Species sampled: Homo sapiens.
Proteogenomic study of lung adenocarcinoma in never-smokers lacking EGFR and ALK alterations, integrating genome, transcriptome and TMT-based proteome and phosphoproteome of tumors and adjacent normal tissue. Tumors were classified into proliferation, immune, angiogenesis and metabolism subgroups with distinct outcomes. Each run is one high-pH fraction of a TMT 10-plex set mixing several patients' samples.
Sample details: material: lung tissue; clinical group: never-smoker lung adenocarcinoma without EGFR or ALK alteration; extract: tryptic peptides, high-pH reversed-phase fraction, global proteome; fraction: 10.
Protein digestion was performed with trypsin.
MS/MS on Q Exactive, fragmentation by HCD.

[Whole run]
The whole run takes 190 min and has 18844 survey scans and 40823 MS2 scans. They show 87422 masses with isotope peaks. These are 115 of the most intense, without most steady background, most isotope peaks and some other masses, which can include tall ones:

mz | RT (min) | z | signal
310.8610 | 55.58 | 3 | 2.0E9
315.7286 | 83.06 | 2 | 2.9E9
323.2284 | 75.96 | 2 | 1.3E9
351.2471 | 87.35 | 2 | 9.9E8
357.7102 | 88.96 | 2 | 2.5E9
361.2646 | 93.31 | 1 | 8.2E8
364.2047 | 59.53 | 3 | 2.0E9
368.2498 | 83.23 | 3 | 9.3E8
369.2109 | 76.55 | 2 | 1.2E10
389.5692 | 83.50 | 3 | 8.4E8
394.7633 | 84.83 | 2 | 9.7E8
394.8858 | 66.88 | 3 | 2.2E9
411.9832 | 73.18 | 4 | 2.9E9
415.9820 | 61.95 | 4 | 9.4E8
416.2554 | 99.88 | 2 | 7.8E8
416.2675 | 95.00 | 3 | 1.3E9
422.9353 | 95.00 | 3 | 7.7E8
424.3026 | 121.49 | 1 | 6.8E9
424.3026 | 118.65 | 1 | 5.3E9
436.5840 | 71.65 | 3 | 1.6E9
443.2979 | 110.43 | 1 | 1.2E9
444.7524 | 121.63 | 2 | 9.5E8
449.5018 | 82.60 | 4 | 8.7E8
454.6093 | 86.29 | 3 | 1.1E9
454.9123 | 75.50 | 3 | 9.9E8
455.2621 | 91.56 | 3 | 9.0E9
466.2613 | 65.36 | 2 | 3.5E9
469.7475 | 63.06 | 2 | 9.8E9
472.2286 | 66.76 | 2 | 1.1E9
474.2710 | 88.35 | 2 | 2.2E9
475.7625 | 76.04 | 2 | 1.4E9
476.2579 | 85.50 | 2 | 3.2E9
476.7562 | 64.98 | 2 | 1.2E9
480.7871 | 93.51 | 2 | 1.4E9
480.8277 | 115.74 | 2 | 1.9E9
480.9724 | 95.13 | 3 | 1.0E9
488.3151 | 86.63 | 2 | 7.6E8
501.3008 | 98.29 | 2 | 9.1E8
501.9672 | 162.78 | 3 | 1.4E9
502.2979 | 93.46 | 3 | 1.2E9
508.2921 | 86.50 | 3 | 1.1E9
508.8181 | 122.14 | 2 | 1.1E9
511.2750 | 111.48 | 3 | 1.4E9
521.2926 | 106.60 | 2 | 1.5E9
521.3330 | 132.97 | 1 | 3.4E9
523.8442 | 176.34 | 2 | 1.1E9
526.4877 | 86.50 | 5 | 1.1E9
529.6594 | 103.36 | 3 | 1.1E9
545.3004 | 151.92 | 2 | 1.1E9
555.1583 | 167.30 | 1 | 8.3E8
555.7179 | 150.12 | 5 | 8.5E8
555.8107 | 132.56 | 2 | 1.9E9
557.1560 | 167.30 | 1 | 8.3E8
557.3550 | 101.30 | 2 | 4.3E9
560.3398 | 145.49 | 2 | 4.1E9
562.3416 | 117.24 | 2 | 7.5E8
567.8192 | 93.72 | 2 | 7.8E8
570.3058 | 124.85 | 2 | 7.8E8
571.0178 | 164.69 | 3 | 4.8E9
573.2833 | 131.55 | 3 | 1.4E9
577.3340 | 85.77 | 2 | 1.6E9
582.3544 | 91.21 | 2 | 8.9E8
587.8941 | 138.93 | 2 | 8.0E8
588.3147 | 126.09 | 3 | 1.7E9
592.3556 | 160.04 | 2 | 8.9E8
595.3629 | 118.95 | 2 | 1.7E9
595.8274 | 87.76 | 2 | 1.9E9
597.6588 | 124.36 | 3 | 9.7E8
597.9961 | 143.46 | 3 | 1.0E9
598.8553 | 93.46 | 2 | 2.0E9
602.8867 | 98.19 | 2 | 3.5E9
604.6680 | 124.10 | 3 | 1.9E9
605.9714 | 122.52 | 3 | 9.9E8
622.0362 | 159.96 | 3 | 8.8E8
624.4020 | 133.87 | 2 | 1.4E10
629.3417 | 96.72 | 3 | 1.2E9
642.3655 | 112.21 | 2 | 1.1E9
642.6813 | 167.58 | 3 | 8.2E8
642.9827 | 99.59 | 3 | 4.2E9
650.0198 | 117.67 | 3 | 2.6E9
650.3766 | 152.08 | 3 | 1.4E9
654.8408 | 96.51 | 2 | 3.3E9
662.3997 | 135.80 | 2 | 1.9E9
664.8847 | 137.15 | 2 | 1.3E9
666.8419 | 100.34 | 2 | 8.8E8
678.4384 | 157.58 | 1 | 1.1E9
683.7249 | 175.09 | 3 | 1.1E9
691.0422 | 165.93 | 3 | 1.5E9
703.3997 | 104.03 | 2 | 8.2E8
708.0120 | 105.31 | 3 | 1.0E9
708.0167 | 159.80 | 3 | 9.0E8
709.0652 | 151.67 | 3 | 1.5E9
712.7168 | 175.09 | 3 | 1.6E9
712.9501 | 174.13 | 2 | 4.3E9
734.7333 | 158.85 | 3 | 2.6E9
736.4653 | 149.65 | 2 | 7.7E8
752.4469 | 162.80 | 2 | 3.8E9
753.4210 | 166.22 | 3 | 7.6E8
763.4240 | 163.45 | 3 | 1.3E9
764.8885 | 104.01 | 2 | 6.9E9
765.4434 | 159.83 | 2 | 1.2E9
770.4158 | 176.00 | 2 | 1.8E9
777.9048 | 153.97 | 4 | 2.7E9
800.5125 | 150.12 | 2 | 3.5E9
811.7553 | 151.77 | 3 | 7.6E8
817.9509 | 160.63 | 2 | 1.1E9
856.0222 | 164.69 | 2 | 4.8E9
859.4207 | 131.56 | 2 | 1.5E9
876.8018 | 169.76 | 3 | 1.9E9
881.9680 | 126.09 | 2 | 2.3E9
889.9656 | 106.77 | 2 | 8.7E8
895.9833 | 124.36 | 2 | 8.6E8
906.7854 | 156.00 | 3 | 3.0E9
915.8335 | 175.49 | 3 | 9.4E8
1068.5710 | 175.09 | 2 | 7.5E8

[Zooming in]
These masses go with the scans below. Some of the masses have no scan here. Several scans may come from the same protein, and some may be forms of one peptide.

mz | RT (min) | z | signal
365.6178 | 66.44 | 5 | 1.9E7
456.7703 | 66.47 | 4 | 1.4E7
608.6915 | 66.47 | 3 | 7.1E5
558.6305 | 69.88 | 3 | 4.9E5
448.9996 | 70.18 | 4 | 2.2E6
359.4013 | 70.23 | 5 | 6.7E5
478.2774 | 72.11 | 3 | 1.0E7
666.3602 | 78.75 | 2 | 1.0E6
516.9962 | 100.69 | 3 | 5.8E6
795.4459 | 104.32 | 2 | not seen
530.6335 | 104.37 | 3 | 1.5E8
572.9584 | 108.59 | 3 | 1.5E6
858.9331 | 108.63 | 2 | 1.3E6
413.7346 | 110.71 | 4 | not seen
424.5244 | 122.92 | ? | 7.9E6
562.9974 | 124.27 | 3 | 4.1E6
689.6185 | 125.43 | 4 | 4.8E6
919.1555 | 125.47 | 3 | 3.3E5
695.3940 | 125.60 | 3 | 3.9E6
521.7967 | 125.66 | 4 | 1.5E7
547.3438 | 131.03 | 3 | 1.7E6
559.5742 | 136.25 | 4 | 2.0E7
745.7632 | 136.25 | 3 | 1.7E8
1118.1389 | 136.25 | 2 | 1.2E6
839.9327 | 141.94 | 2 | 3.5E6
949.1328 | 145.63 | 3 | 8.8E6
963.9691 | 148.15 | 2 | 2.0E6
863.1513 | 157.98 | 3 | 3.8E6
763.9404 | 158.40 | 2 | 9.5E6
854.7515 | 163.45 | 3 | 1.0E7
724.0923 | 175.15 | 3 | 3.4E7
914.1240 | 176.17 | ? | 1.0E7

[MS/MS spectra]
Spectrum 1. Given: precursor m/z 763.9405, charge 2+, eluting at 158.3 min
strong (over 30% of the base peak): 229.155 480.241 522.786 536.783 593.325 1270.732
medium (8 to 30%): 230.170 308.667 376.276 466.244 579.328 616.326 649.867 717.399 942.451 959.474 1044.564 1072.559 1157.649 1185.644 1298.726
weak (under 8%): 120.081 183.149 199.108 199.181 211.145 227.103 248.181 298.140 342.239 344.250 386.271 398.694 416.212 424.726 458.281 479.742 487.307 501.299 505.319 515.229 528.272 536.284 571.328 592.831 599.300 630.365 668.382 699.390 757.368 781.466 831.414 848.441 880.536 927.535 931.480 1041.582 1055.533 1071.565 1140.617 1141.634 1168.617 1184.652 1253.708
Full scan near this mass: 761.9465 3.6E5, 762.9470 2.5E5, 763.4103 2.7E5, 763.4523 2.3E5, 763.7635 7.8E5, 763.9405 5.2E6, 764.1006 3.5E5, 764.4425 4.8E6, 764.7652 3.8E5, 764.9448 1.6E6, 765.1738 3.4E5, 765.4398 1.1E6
Marked peaks:
y2 +PL: 229.155
y3 +L: 342.239
b1 +[+229.1629]-R: 386.271
b2 +D: 501.299
b3 +D: 616.326
b6 +GTG: 831.414
b6++: 416.212
b7 +Q: 959.474
b7++: 480.241
b8 +L: 1072.559
b8++: 536.783
b9 +L: 1185.644
b9++: 593.325
b10 +L: 1298.726
b10++: 649.867
y2-H2O: 211.145
b3-NH3: 599.300
b5-NH3: 757.368
b7-NH3: 942.451
b8-NH3: 1055.533
b8-NH3++: 528.272
b9-NH3: 1168.617
a7: 931.480
a8: 1044.564
a9: 1157.649
a10: 1270.732
cleaved tag: 230.170
Sequences that fit: {"[+229.1629]-RDDGTGQLLLPL": 0.99}

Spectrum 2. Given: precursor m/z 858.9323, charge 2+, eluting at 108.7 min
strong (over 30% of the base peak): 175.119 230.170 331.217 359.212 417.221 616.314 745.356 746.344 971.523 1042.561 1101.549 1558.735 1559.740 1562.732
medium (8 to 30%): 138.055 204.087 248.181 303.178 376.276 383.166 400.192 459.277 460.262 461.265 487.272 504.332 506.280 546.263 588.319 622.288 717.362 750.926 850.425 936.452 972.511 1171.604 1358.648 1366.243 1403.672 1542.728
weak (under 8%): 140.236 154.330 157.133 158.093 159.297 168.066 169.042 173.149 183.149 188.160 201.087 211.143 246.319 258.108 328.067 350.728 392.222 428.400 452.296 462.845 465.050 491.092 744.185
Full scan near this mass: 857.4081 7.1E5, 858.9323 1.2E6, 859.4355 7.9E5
Marked peaks:
y1 +R: 175.119
y2 +Q: 303.178
y3 +N: 417.221
y4 +E: 546.263
y6 +AE: 746.344
y8 +LL: 972.511
y9 +E: 1101.549
y11 +QE: 1358.648
b1 +[+229.1629]-Q[+0.9840]: 359.212
b2 +Q: 487.272
b3 +E: 616.314
b4 +E: 745.356
b6 +LL: 971.523
b7 +A: 1042.561
b8 +E: 1171.604
y1-NH3: 158.093
y3-NH3: 400.192
a1: 331.217
a2: 459.277
a3: 588.319
a4: 717.362
precursor-NH3++: 850.425
internal-AE: 201.087
internal-QE: 258.108
cleaved tag: 230.170
Sequences that fit: {"[+229.1629]-Q[+0.9840]QEELLAEENQR": 0.99}

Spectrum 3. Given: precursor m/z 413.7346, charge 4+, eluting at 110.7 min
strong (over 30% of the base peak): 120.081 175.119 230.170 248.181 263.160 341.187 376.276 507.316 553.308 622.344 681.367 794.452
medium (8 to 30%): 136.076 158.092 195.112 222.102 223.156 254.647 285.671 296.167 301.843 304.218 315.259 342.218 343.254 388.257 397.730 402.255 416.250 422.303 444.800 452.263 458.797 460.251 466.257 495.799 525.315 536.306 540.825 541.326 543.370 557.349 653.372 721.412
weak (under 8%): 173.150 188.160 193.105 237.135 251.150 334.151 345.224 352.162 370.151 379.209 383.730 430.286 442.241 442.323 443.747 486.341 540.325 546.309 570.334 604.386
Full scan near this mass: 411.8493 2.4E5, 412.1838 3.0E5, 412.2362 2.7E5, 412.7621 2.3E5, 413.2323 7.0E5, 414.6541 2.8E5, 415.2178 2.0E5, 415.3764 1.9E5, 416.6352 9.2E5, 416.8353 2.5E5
Marked peaks:
y1 +K[+229.1629]: 376.276
y2 +M: 507.316
y3 +D: 622.344
y4 +V: 721.412
b1 +[+229.1629]-W: 416.250
b2 +H: 553.308
b3 +Q: 681.367
b3++: 341.187
b4 +L: 794.452
b4++: 397.730
b5++ +H: 466.257
a1: 388.257
a2: 525.315
a3: 653.372
internal-HVD: 352.162
internal-HQL: 379.209
cleaved tag: 230.170
Sequences that fit: {"[+229.1629]-WHQLHVDMK[+229.1629]": 0.99}

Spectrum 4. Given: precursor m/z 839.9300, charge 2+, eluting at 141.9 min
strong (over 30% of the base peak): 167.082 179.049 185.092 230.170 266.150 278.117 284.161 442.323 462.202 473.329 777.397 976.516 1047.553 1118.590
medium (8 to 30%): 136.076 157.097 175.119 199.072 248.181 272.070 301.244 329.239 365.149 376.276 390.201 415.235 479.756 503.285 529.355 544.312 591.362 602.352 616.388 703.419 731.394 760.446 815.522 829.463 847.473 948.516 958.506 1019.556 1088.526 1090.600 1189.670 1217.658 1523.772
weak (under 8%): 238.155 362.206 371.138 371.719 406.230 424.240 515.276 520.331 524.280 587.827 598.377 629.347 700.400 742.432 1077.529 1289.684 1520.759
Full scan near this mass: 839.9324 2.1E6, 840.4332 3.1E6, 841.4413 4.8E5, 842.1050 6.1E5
Marked peaks:
y1 +C[+57.0215]: 179.049
y2 +V: 278.117
y3 +S: 365.149
y4 +P: 462.202
b1 +[+229.1629]-V: 329.239
b2 +L: 442.323
b3 +S: 529.355
b4 +S: 616.388
b5 +S: 703.419
b6 +G: 760.446
b7 +S: 847.473
b8 +E: 976.516
b9 +A: 1047.553
b10 +A: 1118.590
b11 +V: 1217.658
b4-H2O: 598.377
b6-H2O: 742.432
b7-H2O: 829.463
b8-H2O: 958.506
a1: 301.244
a8: 948.516
a9: 1019.556
a10: 1090.600
a11: 1189.670
internal-PS-CO: 157.097
internal-PS-H2O: 167.082
internal-PS: 185.092
internal-VPS-H2O: 266.150
internal-VPS: 284.161
cleaved tag: 230.170
Sequences that fit: {"[+229.1629]-VLSSSGSEAAVPSVC[+57.0215]": 0.99}

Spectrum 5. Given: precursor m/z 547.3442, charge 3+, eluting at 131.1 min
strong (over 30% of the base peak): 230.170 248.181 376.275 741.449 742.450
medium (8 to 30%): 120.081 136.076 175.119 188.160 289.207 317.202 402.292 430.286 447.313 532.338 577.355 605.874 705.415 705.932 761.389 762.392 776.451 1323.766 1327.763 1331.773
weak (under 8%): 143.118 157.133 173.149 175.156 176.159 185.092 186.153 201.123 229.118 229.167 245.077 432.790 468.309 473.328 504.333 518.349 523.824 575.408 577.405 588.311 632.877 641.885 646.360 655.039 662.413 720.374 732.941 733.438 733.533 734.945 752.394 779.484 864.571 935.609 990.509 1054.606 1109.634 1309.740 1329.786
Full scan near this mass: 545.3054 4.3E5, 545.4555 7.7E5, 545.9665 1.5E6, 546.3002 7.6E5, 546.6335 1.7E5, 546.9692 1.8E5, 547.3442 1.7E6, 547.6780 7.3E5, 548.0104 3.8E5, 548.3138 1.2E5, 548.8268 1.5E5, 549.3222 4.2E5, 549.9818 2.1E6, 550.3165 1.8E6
Marked peaks:
y1 +K[+229.1629]: 376.275
y2 +K[+229.1629]: 733.533
y3 +M: 864.571
y3++: 432.790
y4 +A: 935.609
y4++: 468.309
y5++ +Q: 532.338
y6++ +F: 605.874
y7++ +L: 662.413
b1 +[+229.1629]-S: 317.202
b2 +L: 430.286
b3 +F: 577.355
b4 +Q: 705.415
b5 +A: 776.451
b7++ +MK[+229.1629]: 632.877
y5-NH3++: 523.824
a1: 289.207
a2: 402.292
imm. F: 120.081
cleaved tag: 230.170
Sequences that fit: {"[+229.1629]-SLFQAMK[+229.1629]K[+229.1629]": 0.99}

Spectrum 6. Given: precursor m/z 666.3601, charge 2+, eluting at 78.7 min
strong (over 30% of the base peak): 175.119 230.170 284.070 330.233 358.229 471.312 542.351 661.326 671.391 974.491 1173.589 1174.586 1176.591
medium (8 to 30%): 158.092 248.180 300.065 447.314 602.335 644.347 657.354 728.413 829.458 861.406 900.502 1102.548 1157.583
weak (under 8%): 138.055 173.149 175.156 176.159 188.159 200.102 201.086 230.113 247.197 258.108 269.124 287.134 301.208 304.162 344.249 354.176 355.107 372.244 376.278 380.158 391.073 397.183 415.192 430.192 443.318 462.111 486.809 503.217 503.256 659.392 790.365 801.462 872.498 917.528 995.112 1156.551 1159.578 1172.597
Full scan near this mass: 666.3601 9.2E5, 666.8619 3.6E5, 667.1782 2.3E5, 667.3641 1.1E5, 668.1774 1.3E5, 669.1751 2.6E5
Marked peaks:
y1 +R: 175.119
y2 +Q[+0.9840]: 304.162
y4 +AQ: 503.256
y6 +GT: 661.326
y7 +E: 790.365
y8 +A: 861.406
y9 +L: 974.491
b1 +[+229.1629]-Q: 358.229
b2 +L: 471.312
b3 +A: 542.351
b4 +E: 671.391
b5 +G: 728.413
b6 +T: 829.458
b7 +A: 900.502
y1-NH3: 158.092
y2-NH3: 287.134
y3-NH3: 415.192
a1: 330.233
a2: 443.318
a6: 801.462
a7: 872.498
precursor-H2O++: 657.354
internal-AQ: 200.102
internal-AE: 201.086
internal-GTA: 230.113
internal-QQ[+0.9840]: 258.108
internal-TAQQ[+0.9840]: 430.192
cleaved tag: 230.170
Sequences that fit: {"[+229.1629]-QLAEGTAQQ[+0.9840]R": 0.99}

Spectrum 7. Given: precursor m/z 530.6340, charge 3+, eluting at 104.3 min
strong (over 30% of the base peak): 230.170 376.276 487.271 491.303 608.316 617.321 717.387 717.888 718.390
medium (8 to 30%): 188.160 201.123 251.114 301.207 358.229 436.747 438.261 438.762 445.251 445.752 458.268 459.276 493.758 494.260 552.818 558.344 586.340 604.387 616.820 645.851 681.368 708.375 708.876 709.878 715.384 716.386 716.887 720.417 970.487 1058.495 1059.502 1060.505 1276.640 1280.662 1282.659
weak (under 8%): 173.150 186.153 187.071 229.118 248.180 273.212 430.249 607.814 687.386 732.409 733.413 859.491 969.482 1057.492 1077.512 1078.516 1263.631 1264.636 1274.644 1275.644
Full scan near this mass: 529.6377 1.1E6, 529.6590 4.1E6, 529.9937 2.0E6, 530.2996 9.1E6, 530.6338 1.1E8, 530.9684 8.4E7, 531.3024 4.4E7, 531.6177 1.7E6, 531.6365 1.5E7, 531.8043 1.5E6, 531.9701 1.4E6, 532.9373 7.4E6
Marked peaks:
y1 +K[+229.1629]: 376.276
y2 +D: 491.303
y3 +L: 604.387
y5++ +RD: 438.261
b1 +[+229.1629]-A: 301.207
b2 +G: 358.229
b3 +E: 487.271
b4 +V: 586.340
b5 +E: 715.384
b7++ +RD: 493.758
b9++ +LD: 607.814
b7-NH3: 969.482
a1: 273.212
a3: 459.276
a4: 558.344
a5: 687.386
cleaved tag: 230.170
Sequences that fit: {"[+229.1629]-AGEVERDLDK[+229.1629]": 0.99}

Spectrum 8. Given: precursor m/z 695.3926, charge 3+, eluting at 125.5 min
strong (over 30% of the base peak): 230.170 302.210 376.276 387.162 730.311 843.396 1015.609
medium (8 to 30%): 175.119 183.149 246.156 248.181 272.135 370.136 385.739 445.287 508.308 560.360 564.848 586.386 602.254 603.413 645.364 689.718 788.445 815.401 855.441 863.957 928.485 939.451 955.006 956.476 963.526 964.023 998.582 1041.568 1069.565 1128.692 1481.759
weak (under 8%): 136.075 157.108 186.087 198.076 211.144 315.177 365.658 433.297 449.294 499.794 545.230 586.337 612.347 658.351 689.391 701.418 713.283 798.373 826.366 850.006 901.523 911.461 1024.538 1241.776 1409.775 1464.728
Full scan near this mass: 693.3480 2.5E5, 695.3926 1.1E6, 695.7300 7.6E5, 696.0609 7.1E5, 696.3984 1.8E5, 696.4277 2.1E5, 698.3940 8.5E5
Marked peaks:
y1 +K[+229.1629]: 376.276
y3 +AR: 603.413
y3++: 302.210
y7: 1015.609
y7++: 508.308
y8 +L: 1128.692
y8++: 564.848
y9 +L: 1241.776
b2 +RD: 272.135
b3 +D: 387.162
b5 +GT: 545.230
b6 +G: 602.254
b7 +Q: 730.311
b7++: 365.658
b8 +L: 843.396
b9 +L: 956.476
b10 +L: 1069.565
b14: 1481.759
y3-NH3: 586.386
y4-NH3: 701.418
y5-NH3: 788.445
y6-NH3: 901.523
y7-NH3: 998.582
y7-NH3++: 499.794
b3-NH3: 370.136
b7-NH3: 713.283
b8-NH3: 826.366
b9-NH3: 939.451
b14-NH3: 1464.728
a8: 815.401
a9: 928.485
a10: 1041.568
precursor-H2O+++: 689.391
precursor-NH3+++: 689.718
internal-LP-CO: 183.149
internal-GQ: 186.087
internal-LP: 211.144
cleaved tag: 230.170
Sequences that fit: {"RDDGTGQLLLPLSDARK[+229.1629]": 0.99}

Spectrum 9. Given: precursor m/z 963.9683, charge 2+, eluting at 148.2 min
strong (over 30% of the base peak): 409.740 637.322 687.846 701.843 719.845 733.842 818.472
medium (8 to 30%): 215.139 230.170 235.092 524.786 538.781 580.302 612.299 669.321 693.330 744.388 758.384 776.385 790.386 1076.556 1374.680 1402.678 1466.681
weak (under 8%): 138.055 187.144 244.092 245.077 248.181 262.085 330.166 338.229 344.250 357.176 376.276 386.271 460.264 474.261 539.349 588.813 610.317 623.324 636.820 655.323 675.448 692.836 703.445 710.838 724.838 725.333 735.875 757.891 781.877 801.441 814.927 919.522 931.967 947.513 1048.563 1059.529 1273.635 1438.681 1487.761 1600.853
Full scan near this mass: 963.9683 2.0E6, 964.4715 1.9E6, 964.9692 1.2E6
Marked peaks:
y2 +TD: 235.092
b1 +[+229.1629]-R: 386.271
b4 +GLF: 703.445
b5 +D: 818.472
b6 +E: 947.513
b7 +E: 1076.556
b7++: 538.781
b8++ +M[+15.9949]: 612.299
b9++ +N: 669.321
b10 +E: 1466.681
b10++: 733.842
b11++ +I: 790.386
y3-H2O: 330.166
b3-NH3: 539.349
b5-NH3: 801.441
b7-NH3: 1059.529
b9-CH4SO: 1273.635
b10-CH4SO: 1402.678
b10-H2O++: 724.838
b10-NH3++: 725.333
b11-NH3++: 781.877
a4: 675.448
a6: 919.522
a7: 1048.563
a10: 1438.681
precursor-CH4SO++: 931.967
internal-NEI: 357.176
cleaved tag: 230.170
Sequences that fit: {"[+229.1629]-RGLFDEEM[+15.9949]NEILTD": 0.99}

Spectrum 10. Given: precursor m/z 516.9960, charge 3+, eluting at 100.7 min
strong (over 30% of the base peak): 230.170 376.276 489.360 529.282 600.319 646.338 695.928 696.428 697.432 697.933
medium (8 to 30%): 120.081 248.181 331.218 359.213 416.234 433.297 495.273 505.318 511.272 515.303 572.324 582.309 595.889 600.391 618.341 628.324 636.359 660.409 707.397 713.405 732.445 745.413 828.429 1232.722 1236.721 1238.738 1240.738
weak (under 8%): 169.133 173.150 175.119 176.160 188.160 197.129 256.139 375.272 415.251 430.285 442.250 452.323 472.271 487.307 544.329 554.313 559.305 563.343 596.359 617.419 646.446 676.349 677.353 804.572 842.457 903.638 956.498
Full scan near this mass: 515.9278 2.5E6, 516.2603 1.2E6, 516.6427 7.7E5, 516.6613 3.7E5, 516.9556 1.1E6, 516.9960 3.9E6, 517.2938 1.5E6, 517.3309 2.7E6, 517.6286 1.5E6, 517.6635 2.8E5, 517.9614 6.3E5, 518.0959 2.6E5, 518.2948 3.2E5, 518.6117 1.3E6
Marked peaks:
y1 +K[+229.1629]: 376.276
y3 +AK[+229.1629]: 804.572
y4 +V: 903.638
y4++: 452.323
y7++ +GVM: 595.889
b1 +[+229.1629]-E: 359.213
b2 +G: 416.234
b3 +V: 515.303
b4 +M: 646.338
b5 +V: 745.413
a1: 331.218
a3: 487.307
cleaved tag: 230.170
Sequences that fit: {"[+229.1629]-EGVMVAK[+229.1629]K[+229.1629]": 0.99}

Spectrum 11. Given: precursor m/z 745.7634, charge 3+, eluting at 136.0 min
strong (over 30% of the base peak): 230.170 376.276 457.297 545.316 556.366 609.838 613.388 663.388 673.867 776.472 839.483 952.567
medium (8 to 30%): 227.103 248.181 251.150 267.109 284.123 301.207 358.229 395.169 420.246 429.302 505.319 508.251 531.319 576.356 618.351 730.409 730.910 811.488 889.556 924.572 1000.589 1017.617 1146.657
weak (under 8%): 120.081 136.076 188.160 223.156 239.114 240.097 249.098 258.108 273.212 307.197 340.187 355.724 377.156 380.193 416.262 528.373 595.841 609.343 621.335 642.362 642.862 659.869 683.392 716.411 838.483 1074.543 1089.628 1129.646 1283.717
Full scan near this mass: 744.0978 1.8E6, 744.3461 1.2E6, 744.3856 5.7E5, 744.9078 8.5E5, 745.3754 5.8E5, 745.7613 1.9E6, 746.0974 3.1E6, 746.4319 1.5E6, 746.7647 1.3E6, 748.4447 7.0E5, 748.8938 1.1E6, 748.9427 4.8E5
Marked peaks:
y1 +K[+229.1629]: 376.276
y2 +E: 505.319
y3 +A: 576.356
y4 +S: 663.388
y5 +L: 776.472
y6 +L: 889.556
y7 +Q: 1017.617
y8 +E: 1146.657
y9 +H: 1283.717
y9++: 642.362
b1 +[+229.1629]-A: 301.207
b2 +G: 358.229
b3 +V: 457.297
b4 +V: 556.366
b5 +G: 613.388
b7 +PE: 839.483
b8 +L: 952.567
b9 +H: 1089.628
b9++: 545.316
b10++ +E: 609.838
b11++ +Q: 673.867
b12++ +L: 730.409
y7-NH3: 1000.589
a1: 273.212
a3: 429.302
a4: 528.373
a7: 811.488
a8: 924.572
internal-LH-CO: 223.156
internal-PE: 227.103
internal-HE-CO: 239.114
internal-EQ-H2O: 240.097
internal-HE-H2O: 249.098
internal-LH: 251.150
internal-EQ: 258.108
internal-HE: 267.109
internal-GPE: 284.123
internal-PEL: 340.187
internal-HEQ-H2O: 377.156
internal-ELH: 380.193
internal-HEQ: 395.169
internal-LHEQ: 508.251
cleaved tag: 230.170
y9++ 13C: 642.862
b12++ 13C: 730.910
Sequences that fit: {"[+229.1629]-AGVVGPELHEQLLSAEK[+229.1629]": 0.99}

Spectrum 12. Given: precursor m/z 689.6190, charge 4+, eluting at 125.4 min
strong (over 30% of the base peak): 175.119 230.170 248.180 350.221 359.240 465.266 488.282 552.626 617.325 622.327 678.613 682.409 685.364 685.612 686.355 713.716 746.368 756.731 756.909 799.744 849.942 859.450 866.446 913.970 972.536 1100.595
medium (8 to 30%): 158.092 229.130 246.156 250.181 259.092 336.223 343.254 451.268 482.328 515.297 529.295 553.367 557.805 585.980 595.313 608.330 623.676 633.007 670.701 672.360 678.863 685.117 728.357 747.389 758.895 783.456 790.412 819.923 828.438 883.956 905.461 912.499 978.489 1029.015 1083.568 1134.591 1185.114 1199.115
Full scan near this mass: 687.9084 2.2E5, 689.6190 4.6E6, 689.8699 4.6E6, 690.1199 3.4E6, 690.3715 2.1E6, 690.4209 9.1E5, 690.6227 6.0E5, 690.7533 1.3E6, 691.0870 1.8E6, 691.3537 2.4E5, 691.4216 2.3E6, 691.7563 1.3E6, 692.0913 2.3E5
Marked peaks:
y1 +R: 175.119
y2 +A: 246.156
y3 +L: 359.240
y4 +E: 488.282
y5 +E: 617.325
y6 +E: 746.368
y7 +L: 859.450
y8 +L: 972.536
y9 +Q: 1100.595
y12++ +QQR: 756.909
y14++ +GE: 849.942
y15++ +Q: 913.970
y16++ +E: 978.489
y17++ +T: 1029.015
b1 +[+229.1629]-L: 343.254
b2++ +R: 250.181
b4++ +AE: 350.221
b6++ +TE: 465.266
b7++ +Q: 529.295
b8++ +G: 557.805
b9++ +E: 622.327
b10++ +Q: 686.355
b12++ +QR: 828.438
b12+++: 552.626
b13+++ +Q: 595.313
b14+++ +L: 633.007
b15+++ +L: 670.701
b16+++ +E: 713.716
b17++ +E: 1134.591
b17+++: 756.731
b18++ +E: 1199.115
b18+++: 799.744
y1-NH3: 158.092
y2-NH3: 229.130
y6-H2O: 728.357
y9-NH3: 1083.568
y15-NH3++: 905.461
b2-NH3: 482.328
b3-NH3: 553.367
b4-NH3: 682.409
b5-NH3: 783.456
b6-NH3: 912.499
b12-NH3++: 819.923
b13-NH3++: 883.956
precursor-H2O++++: 685.117
precursor-NH3++++: 685.364
internal-EE: 259.092
cleaved tag: 230.170
precursor-NH3++++ 13C: 685.612
Sequences that fit: {"[+229.1629]-LRAETEQGEQQRQLLEEELAR": 0.99}

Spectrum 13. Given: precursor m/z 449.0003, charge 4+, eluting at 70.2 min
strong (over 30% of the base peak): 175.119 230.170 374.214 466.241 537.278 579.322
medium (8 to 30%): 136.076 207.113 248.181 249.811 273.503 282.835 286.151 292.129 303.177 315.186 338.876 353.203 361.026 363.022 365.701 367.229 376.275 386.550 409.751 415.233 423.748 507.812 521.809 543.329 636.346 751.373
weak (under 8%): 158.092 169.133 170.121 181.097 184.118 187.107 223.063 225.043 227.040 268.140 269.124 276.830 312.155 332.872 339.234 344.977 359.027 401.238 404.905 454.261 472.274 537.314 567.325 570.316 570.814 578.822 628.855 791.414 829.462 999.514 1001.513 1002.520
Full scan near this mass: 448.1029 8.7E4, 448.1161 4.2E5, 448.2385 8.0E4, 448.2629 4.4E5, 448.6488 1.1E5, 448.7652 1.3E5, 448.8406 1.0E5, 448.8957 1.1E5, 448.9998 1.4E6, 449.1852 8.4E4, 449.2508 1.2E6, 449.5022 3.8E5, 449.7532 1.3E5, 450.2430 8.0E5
Marked peaks:
y1 +R: 175.119
y2 +Q: 303.177
y3 +Y: 466.241
y4 +A: 537.278
y5 +V: 636.346
y6 +D: 751.373
b1 +[+229.1629]-H: 367.229
b1++: 184.118
b2 +S: 454.261
b4++ +HR: 374.214
b4+++: 249.811
b5++ +V: 423.748
b5+++: 282.835
b6++ +P: 472.274
b6+++: 315.186
b7++ +V: 521.809
b8++ +D: 579.322
b8+++: 386.550
b9++ +V: 628.855
y1-NH3: 158.092
y2-NH3: 286.151
b4-NH3++: 365.701
b5-NH3: 829.462
b5-NH3++: 415.233
b8-H2O++: 570.316
b8-NH3++: 570.814
a1: 339.234
internal-YQ: 292.129
internal-PVD: 312.155
imm. Y: 136.076
cleaved tag: 230.170
Sequences that fit: {"[+229.1629]-HSHRVPVDVAYQR": 0.99}

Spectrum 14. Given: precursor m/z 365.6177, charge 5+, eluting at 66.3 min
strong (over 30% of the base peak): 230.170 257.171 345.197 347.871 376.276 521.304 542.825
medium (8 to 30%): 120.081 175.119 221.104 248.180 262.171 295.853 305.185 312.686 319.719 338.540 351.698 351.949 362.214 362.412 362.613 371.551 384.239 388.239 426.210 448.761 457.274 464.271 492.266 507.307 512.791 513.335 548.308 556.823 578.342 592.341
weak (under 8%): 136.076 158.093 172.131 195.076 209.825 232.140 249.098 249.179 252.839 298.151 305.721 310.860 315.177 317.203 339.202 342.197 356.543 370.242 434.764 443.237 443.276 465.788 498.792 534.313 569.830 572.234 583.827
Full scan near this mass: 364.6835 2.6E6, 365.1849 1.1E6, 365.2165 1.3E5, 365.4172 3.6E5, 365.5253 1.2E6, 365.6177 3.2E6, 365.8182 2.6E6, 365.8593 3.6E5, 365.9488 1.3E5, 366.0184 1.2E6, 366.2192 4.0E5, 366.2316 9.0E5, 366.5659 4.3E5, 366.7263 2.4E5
Marked peaks:
y1 +K[+229.1629]: 376.276
y2 +H: 513.335
y2++: 257.171
b4+++: 262.171
b5++ +E: 457.274
b5+++: 305.185
b6++ +Q: 521.304
b6+++: 347.871
b7++ +A: 556.823
b7+++: 371.551
b8++ +A: 592.341
y3-NH3++: 312.686
b3-NH3++: 319.719
b4-NH3++: 384.239
b5-NH3++: 448.761
b6-NH3++: 512.791
b7-NH3++: 548.308
b8-NH3++: 583.827
precursor-NH3^5: 362.214
cleaved tag: 230.170
precursor-NH3^5 13C: 362.412
precursor-NH3^5 13C2: 362.613
Sequences that fit: {"[+229.1629]-RRLEEQAAQHK[+229.1629]": 0.98}

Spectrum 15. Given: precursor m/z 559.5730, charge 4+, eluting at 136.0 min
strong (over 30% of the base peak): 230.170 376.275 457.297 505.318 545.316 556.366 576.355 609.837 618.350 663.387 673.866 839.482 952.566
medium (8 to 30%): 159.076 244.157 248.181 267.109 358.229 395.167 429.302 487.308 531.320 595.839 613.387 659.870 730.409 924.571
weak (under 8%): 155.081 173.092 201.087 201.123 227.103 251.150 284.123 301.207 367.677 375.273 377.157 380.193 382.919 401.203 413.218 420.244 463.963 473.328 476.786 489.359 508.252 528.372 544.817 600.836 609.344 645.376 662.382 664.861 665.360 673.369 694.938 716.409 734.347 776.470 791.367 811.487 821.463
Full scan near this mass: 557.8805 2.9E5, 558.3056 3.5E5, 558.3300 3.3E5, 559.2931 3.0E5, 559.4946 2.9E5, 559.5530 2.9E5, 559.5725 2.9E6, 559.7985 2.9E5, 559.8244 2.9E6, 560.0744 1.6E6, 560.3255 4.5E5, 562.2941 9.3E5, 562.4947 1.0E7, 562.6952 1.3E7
The same neutral mass as scan 11, in a different charge state and at about the same time. The peaks in common include scan 11's b10++, b11++, b12++, y1, y2, y3, y4 and y5.
Marked peaks:
y1 +K[+229.1629]: 376.275
y2 +E: 505.318
y3 +A: 576.355
y4 +S: 663.387
y5 +L: 776.470
b1 +[+229.1629]-A: 301.207
b2 +G: 358.229
b3 +V: 457.297
b4 +V: 556.366
b5 +G: 613.387
b7 +PE: 839.482
b8 +L: 952.566
b9++ +H: 545.316
b10++ +E: 609.837
b11++ +Q: 673.866
b12++ +L: 730.409
y2-H2O: 487.308
y2-H2O++: 244.157
y4-H2O: 645.376
b10-H2O++: 600.836
b11-H2O++: 664.861
b11-NH3++: 665.360
a3: 429.302
a4: 528.372
a7: 811.487
a8: 924.571
internal-GP: 155.081
internal-SA: 159.076
internal-AE-CO: 173.092
internal-AE: 201.087
internal-LS: 201.123
internal-PE: 227.103
internal-LH: 251.150
internal-HE: 267.109
internal-GPE: 284.123
internal-HEQ-H2O: 377.157
internal-ELH: 380.193
internal-HEQ: 395.167
internal-LSAE: 401.203
internal-LHEQ: 508.252
internal-PELHEQ: 734.347
cleaved tag: 230.170
Sequences that fit: {"[+229.1629]-AGVVGPELHEQLLSAEK[+229.1629]": 0.99}

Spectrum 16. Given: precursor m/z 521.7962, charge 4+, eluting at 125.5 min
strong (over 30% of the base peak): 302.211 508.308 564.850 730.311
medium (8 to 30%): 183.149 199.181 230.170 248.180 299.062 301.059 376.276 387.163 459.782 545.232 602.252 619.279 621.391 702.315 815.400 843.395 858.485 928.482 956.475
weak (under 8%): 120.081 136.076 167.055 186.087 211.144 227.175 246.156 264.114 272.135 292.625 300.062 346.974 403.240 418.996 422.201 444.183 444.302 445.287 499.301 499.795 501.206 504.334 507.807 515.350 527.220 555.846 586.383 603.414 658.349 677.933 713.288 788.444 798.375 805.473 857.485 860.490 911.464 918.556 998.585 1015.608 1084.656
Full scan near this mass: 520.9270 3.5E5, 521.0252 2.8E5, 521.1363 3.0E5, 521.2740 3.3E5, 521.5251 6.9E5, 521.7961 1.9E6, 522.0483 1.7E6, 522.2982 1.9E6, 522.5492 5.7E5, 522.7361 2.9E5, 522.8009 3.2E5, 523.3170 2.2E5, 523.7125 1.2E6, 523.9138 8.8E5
The same neutral mass as scan 8, at another charge and at about the same time. The peaks in common include scan 8's b8, b9, y1, y3, y3++, y7, y7++ and y8++.
Marked peaks:
y1 +K[+229.1629]: 376.276
y3 +AR: 603.414
y3++: 302.211
y5 +SD: 805.473
y5++: 403.240
y6 +L: 918.556
y6++: 459.782
y7 +P: 1015.608
y7++: 508.308
y8++ +L: 564.850
y9++ +L: 621.391
y10++ +L: 677.933
b2 +RD: 272.135
b3 +D: 387.163
b4 +G: 444.183
b5 +T: 545.232
b6 +G: 602.252
b7 +Q: 730.311
b8 +L: 843.395
b8++: 422.201
b9 +L: 956.475
y2-NH3: 515.350
y3-NH3: 586.383
y5-NH3: 788.444
y7-NH3: 998.585
y7-H2O++: 499.301
y7-NH3++: 499.795
y8-H2O++: 555.846
b5-H2O: 527.220
b5-H2O++: 264.114
b6-H2O++: 292.625
b7-NH3: 713.288
a7: 702.315
a8: 815.400
a9: 928.482
internal-LP-CO: 183.149
internal-GQ: 186.087
internal-LL-CO: 199.181
internal-LP: 211.144
internal-LL: 227.175
cleaved tag: 230.170
Sequences that fit: {"RDDGTGQLLLPLSDARK[+229.1629]": 0.99}

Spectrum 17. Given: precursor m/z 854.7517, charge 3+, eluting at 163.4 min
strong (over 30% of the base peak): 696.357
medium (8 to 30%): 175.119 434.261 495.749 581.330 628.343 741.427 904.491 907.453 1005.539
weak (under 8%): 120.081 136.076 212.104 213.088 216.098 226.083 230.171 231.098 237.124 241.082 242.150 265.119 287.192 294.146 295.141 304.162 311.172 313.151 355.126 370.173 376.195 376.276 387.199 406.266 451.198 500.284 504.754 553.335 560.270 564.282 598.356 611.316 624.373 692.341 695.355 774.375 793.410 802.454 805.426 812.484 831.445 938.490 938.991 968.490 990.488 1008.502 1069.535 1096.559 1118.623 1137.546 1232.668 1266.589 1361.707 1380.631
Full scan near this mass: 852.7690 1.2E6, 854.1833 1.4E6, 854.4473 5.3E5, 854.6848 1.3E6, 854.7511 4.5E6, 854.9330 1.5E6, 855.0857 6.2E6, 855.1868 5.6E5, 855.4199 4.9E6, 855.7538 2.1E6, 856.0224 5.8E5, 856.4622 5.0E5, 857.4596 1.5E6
Marked peaks:
y1 +R: 175.119
y2 +E: 304.162
y3 +M[+15.9949]: 451.198
y4 +L: 564.282
y5 +Q: 692.341
y6 +L: 805.426
y7 +Y: 968.490
y8 +T: 1069.535
b1 +[+229.1629]-G: 287.192
b2 +F: 434.261
b3 +F: 581.330
b4 +D: 696.357
b5 +P: 793.410
b6 +N: 907.453
b7 +T: 1008.502
b8 +E: 1137.546
b9 +E: 1266.589
b10 +N: 1380.631
y3-CH4SO: 387.199
y4-CH4SO: 500.284
y5-CH4SO: 628.343
y6-CH4SO: 741.427
y7-CH4SO: 904.491
y8-CH4SO: 1005.539
y9-CH4SO: 1118.623
y10-CH4SO: 1232.668
y11-CH4SO: 1361.707
b7-H2O: 990.488
a2: 406.266
a3: 553.335
internal-PN: 212.104
internal-DP: 213.088
internal-NT: 216.098
internal-TE: 231.098
internal-TY-CO: 237.124
internal-LQ: 242.150
internal-TY: 265.119
internal-PNT-H2O: 295.141
internal-PNT: 313.151
imm. F: 120.081
imm. Y: 136.076
cleaved tag: 230.171
Sequences that fit: {"[+229.1629]-GFFDPNTEENLTYLQLM[+15.9949]ER": 0.99}

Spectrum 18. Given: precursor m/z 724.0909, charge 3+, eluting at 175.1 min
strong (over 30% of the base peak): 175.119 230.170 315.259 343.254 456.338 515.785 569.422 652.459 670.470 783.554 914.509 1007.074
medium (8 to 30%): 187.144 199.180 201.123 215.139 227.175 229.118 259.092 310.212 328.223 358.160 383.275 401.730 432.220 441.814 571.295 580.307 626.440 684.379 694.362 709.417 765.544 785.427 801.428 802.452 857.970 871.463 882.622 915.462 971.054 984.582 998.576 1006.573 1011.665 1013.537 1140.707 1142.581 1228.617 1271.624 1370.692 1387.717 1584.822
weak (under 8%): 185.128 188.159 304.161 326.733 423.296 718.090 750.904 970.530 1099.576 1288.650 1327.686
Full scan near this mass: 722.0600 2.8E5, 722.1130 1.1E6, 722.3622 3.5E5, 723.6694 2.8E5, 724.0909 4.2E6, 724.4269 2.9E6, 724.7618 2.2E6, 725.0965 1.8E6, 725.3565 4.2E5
Marked peaks:
y1 +R: 175.119
y2 +E: 304.161
y3 +Q: 432.220
y6 +TLR: 802.452
y6++: 401.730
y8++ +VE: 515.785
y9++ +E: 580.307
y10 +E: 1288.650
y11 +V: 1387.717
y11++: 694.362
y12++ +I: 750.904
y13++ +T: 801.428
y14++ +I: 857.970
y15++ +L: 914.509
b1 +[+229.1629]-I: 343.254
b2 +L: 456.338
b3 +I: 569.422
b4 +T: 670.470
b5 +I: 783.554
b6 +V: 882.622
b7 +E: 1011.665
b8 +E: 1140.707
b15++: 998.576
y4-NH3: 571.295
y5-NH3: 684.379
y6-NH3: 785.427
y8-NH3: 1013.537
y9-NH3: 1142.581
y10-NH3: 1271.624
y11-NH3: 1370.692
y13-NH3: 1584.822
b4-H2O: 652.459
b5-H2O: 765.544
a1: 315.259
precursor-H2O+++: 718.090
internal-IT-CO: 187.144
internal-LI-CO: 199.180
internal-VE-CO: 201.123
internal-IT: 215.139
internal-LI: 227.175
internal-VE: 229.118
internal-EE: 259.092
internal-LIT-H2O: 310.212
internal-LIT: 328.223
internal-VEE: 358.160
cleaved tag: 230.170
Sequences that fit: {"[+229.1629]-ILITIVEEVETLRQER": 0.99}

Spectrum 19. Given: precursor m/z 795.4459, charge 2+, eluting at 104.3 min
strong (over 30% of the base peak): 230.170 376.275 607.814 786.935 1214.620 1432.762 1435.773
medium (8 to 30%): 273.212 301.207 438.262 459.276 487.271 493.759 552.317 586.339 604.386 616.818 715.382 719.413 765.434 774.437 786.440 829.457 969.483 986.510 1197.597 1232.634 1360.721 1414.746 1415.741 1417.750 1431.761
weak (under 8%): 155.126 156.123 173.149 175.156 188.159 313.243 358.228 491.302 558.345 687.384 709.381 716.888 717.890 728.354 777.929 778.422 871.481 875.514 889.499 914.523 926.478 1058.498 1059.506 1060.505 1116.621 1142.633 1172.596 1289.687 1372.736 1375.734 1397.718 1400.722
Same neutral mass as scan 7, in a different charge state and at about the same time. The peaks in common include that scan's b4, b5, b7++, b9++, y1, y2, y3 and y5++.
Marked peaks:
y1 +K[+229.1629]: 376.275
y2 +D: 491.302
y3 +L: 604.386
y4 +D: 719.413
y5 +R: 875.514
y5++: 438.262
y7++ +VE: 552.317
y9 +GE: 1289.687
b1 +[+229.1629]-A: 301.207
b2 +G: 358.228
b3 +E: 487.271
b4 +V: 586.339
b5 +E: 715.382
b6 +R: 871.481
b7 +D: 986.510
b7++: 493.759
b9 +LD: 1214.620
b9++: 607.814
b7-NH3: 969.483
b9-NH3: 1197.597
a1: 273.212
a3: 459.276
a4: 558.345
a5: 687.384
precursor-H2O++: 786.440
precursor-NH3++: 786.935
cleaved tag: 230.170
Sequences that fit: {"[+229.1629]-AGEVERDLDK[+229.1629]": 0.99}

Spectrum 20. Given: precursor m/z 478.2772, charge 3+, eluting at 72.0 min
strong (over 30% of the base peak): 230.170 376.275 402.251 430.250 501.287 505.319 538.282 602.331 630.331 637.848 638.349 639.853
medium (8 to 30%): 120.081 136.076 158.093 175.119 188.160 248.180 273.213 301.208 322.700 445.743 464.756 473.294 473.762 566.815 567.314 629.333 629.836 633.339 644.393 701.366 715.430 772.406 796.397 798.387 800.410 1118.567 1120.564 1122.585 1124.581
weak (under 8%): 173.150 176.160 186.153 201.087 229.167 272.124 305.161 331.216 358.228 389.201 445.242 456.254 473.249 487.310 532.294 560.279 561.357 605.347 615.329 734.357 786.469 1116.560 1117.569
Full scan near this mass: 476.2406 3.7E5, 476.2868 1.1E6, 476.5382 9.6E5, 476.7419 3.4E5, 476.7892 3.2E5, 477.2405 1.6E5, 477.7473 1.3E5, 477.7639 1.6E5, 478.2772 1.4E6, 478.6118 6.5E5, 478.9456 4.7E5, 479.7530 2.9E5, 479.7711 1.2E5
Marked peaks:
y1 +K[+229.1629]: 376.275
y2 +E: 505.319
y3++ +R: 331.216
y5++ +AA: 402.251
y8++ +EAE: 566.815
b1 +[+229.1629]-A: 301.208
b2 +E: 430.250
b3 +A: 501.287
b4 +E: 630.331
b5 +A: 701.366
b6 +A: 772.406
b7++ +R: 464.756
y2-H2O: 487.310
y3-NH3: 644.393
y3-NH3++: 322.700
y4-NH3: 715.430
y5-NH3: 786.469
a1: 273.213
a3: 473.294
a4: 602.331
internal-AEA: 272.124
cleaved tag: 230.170
y8++ 13C: 567.314
Sequences that fit: {"[+229.1629]-AEAEAAREK[+229.1629]": 0.99}

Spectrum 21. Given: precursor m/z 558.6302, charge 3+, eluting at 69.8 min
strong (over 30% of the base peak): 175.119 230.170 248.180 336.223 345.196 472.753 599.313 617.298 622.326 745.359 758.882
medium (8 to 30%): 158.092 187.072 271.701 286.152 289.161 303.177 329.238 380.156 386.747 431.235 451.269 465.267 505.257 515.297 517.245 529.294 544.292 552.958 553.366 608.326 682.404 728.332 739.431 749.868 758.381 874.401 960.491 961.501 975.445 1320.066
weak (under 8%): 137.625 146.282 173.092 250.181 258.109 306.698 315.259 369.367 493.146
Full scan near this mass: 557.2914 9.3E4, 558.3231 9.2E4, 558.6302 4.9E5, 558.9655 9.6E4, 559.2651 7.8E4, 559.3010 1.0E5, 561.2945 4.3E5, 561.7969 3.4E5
Against scan 12, the neutral mass is about 1081.58 Da lighter. The peaks in common include that scan's b2++, b6++, b7++, b9++ and y1.
Marked peaks:
y1 +R: 175.119
y2 +Q: 303.177
y3 +Q: 431.235
y5 +GE: 617.298
y6 +Q: 745.359
y7 +E: 874.401
y8 +T: 975.445
b2++ +[+229.1629]-LR: 250.181
b6++: 465.267
b7++ +Q: 529.294
b9++ +GE: 622.326
y1-NH3: 158.092
y2-NH3: 286.152
y6-NH3: 728.332
b3-NH3: 553.366
b4-NH3: 682.404
a1: 315.259
precursor-NH3+++: 552.958
internal-GE: 187.072
internal-EQ: 258.109
cleaved tag: 230.170
Sequences that fit: {"[+229.1629]-LRAETEQGEQQR": 0.99}

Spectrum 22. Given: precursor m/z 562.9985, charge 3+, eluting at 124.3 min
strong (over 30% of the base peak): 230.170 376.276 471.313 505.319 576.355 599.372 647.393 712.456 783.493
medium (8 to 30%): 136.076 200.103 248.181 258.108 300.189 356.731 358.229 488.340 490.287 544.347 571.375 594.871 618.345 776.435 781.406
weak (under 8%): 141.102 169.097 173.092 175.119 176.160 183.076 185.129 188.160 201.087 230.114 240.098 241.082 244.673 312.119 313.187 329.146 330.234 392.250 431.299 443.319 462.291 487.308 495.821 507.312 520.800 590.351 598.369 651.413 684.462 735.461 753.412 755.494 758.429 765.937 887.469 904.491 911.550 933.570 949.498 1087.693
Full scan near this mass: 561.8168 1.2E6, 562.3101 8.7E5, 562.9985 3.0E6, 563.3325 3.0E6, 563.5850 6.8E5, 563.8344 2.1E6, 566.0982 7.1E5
Marked peaks:
y1 +K[+229.1629]: 376.276
y2 +Q[+0.9840]: 505.319
y3 +A: 576.355
y4 +A: 647.393
y5 +E: 776.435
y6 +Q: 904.491
b1 +[+229.1629]-Q: 358.229
b2 +L: 471.313
b3 +Q: 599.372
b4 +L: 712.456
b5 +A: 783.493
b6 +Q: 911.550
y2-H2O: 487.308
y5-H2O: 758.429
y6-NH3: 887.469
a1: 330.234
a2: 443.319
a3: 571.375
a4: 684.462
a5: 755.494
internal-EA-CO: 173.092
internal-EA-H2O: 183.076
internal-LA: 185.129
internal-AQ: 200.103
internal-EA: 201.087
internal-QE-CO: 230.114
internal-QE-H2O: 240.098
internal-QE: 258.108
internal-QLA: 313.187
internal-AQE: 329.146
cleaved tag: 230.170
Sequences that fit: {"[+229.1629]-QLQLAQEAAQ[+0.9840]K[+229.1629]": 0.99}

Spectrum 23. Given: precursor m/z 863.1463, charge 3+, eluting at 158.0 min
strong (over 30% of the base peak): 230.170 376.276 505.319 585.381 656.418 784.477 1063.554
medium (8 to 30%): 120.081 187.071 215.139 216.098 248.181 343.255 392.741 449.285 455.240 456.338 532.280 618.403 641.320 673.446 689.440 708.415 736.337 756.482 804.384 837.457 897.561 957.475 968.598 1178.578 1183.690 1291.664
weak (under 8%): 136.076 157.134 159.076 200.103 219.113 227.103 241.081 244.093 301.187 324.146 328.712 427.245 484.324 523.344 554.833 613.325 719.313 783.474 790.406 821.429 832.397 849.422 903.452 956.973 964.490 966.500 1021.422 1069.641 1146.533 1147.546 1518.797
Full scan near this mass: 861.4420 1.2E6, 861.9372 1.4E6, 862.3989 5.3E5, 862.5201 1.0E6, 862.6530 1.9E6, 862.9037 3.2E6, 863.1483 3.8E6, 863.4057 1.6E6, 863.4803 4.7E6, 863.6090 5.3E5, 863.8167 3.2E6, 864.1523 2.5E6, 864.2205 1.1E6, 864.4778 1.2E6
Marked peaks:
y2 +PV: 215.139
y4 +RL: 484.324
y6 +SH: 708.415
y7 +E: 837.457
y8 +E: 966.500
y9 +P: 1063.554
y9++: 532.280
y10 +D: 1178.578
y11 +I: 1291.664
y14 +GGI: 1518.797
b1 +[+229.1629]-L: 343.255
b2 +L: 456.338
b3 +E: 585.381
b4 +A: 656.418
b5 +Q: 784.477
b6 +I: 897.561
b7 +A: 968.598
b8 +T: 1069.641
b10 +GG: 1183.690
a5: 756.482
internal-TG: 159.076
internal-AQ: 200.103
internal-TGG: 216.098
internal-PE: 227.103
internal-PEESHR: 736.337
cleaved tag: 230.170
Sequences that fit: {"[+229.1629]-LLEAQIATGGIIDPEESHRLPV": 0.99}

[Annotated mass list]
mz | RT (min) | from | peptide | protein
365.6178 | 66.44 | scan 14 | [+229.1629]-RRLEEQAAQHK[+229.1629] | PLEC
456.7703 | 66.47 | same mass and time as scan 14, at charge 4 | [+229.1629]-RRLEEQAAQHK[+229.1629] | PLEC
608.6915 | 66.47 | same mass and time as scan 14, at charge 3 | [+229.1629]-RRLEEQAAQHK[+229.1629] | PLEC
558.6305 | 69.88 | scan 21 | [+229.1629]-LRAETEQGEQQR | PLEC
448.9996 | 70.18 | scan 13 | [+229.1629]-HSHRVPVDVAYQR | PLEC (or a close relative)
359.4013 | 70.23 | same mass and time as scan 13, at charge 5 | [+229.1629]-HSHRVPVDVAYQR | PLEC (or a close relative)
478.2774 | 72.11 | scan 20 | [+229.1629]-AEAEAAREK[+229.1629] | PLEC
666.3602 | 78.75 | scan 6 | [+229.1629]-QLAEGTAQQ[+0.9840]R | PLEC
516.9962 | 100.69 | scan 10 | [+229.1629]-EGVMVAK[+229.1629]K[+229.1629] | PLEC (or a close relative)
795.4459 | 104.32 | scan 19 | [+229.1629]-AGEVERDLDK[+229.1629] | PLEC
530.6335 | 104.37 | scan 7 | [+229.1629]-AGEVERDLDK[+229.1629] | PLEC
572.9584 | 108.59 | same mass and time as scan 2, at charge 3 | [+229.1629]-Q[+0.9840]QEELLAEENQR | PLEC
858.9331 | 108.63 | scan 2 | [+229.1629]-Q[+0.9840]QEELLAEENQR | PLEC
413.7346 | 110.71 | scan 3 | [+229.1629]-WHQLHVDMK[+229.1629] | PLEC
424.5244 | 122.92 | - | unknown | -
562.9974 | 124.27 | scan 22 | [+229.1629]-QLQLAQEAAQ[+0.9840]K[+229.1629] | PLEC
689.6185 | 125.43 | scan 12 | [+229.1629]-LRAETEQGEQQRQLLEEELAR | PLEC
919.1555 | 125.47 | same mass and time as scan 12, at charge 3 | [+229.1629]-LRAETEQGEQQRQLLEEELAR | PLEC
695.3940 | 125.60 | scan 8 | RDDGTGQLLLPLSDARK[+229.1629] | PLEC
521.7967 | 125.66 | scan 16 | RDDGTGQLLLPLSDARK[+229.1629] | PLEC
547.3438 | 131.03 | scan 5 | [+229.1629]-SLFQAMK[+229.1629]K[+229.1629] | PLEC
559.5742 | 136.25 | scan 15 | [+229.1629]-AGVVGPELHEQLLSAEK[+229.1629] | PLEC
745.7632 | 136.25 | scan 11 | [+229.1629]-AGVVGPELHEQLLSAEK[+229.1629] | PLEC
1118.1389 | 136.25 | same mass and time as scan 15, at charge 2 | [+229.1629]-AGVVGPELHEQLLSAEK[+229.1629] | PLEC
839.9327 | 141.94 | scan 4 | [+229.1629]-VLSSSGSEAAVPSVC[+57.0215] | PLEC
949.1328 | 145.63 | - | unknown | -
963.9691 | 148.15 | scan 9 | [+229.1629]-RGLFDEEM[+15.9949]NEILTD | PLEC
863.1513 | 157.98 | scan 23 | [+229.1629]-LLEAQIATGGIIDPEESHRLPV | PLEC
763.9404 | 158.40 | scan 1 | [+229.1629]-RDDGTGQLLLPL | PLEC
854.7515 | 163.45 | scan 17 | [+229.1629]-GFFDPNTEENLTYLQLM[+15.9949]ER | PLEC
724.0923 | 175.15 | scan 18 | [+229.1629]-ILITIVEEVETLRQER | PLEC
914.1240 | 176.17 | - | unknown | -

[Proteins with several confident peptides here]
- Scans 1, 2, 3, 4, 5, 6, 7, 8, 9, 10, 11, 12, 13, 14, 15, 16, 17, 18, 19, 20, 21, 22 and 23: 20 peptides of Plectin (PLEC, Q15149). These scans cover residues 22-29, 572-581, 978-992, 1020-1028, 1660-1668, 1836-1845, 1855-1875, 2015-2025, 2172-2182, 2719-2730, 3424-3439, 3552-3568, 3616-3628, 3918-3925, 4003-4019, 4179-4200, 4206-4219 and 4226-4244 of its 4684 residues. 2 of the peptides could also come from a close relative.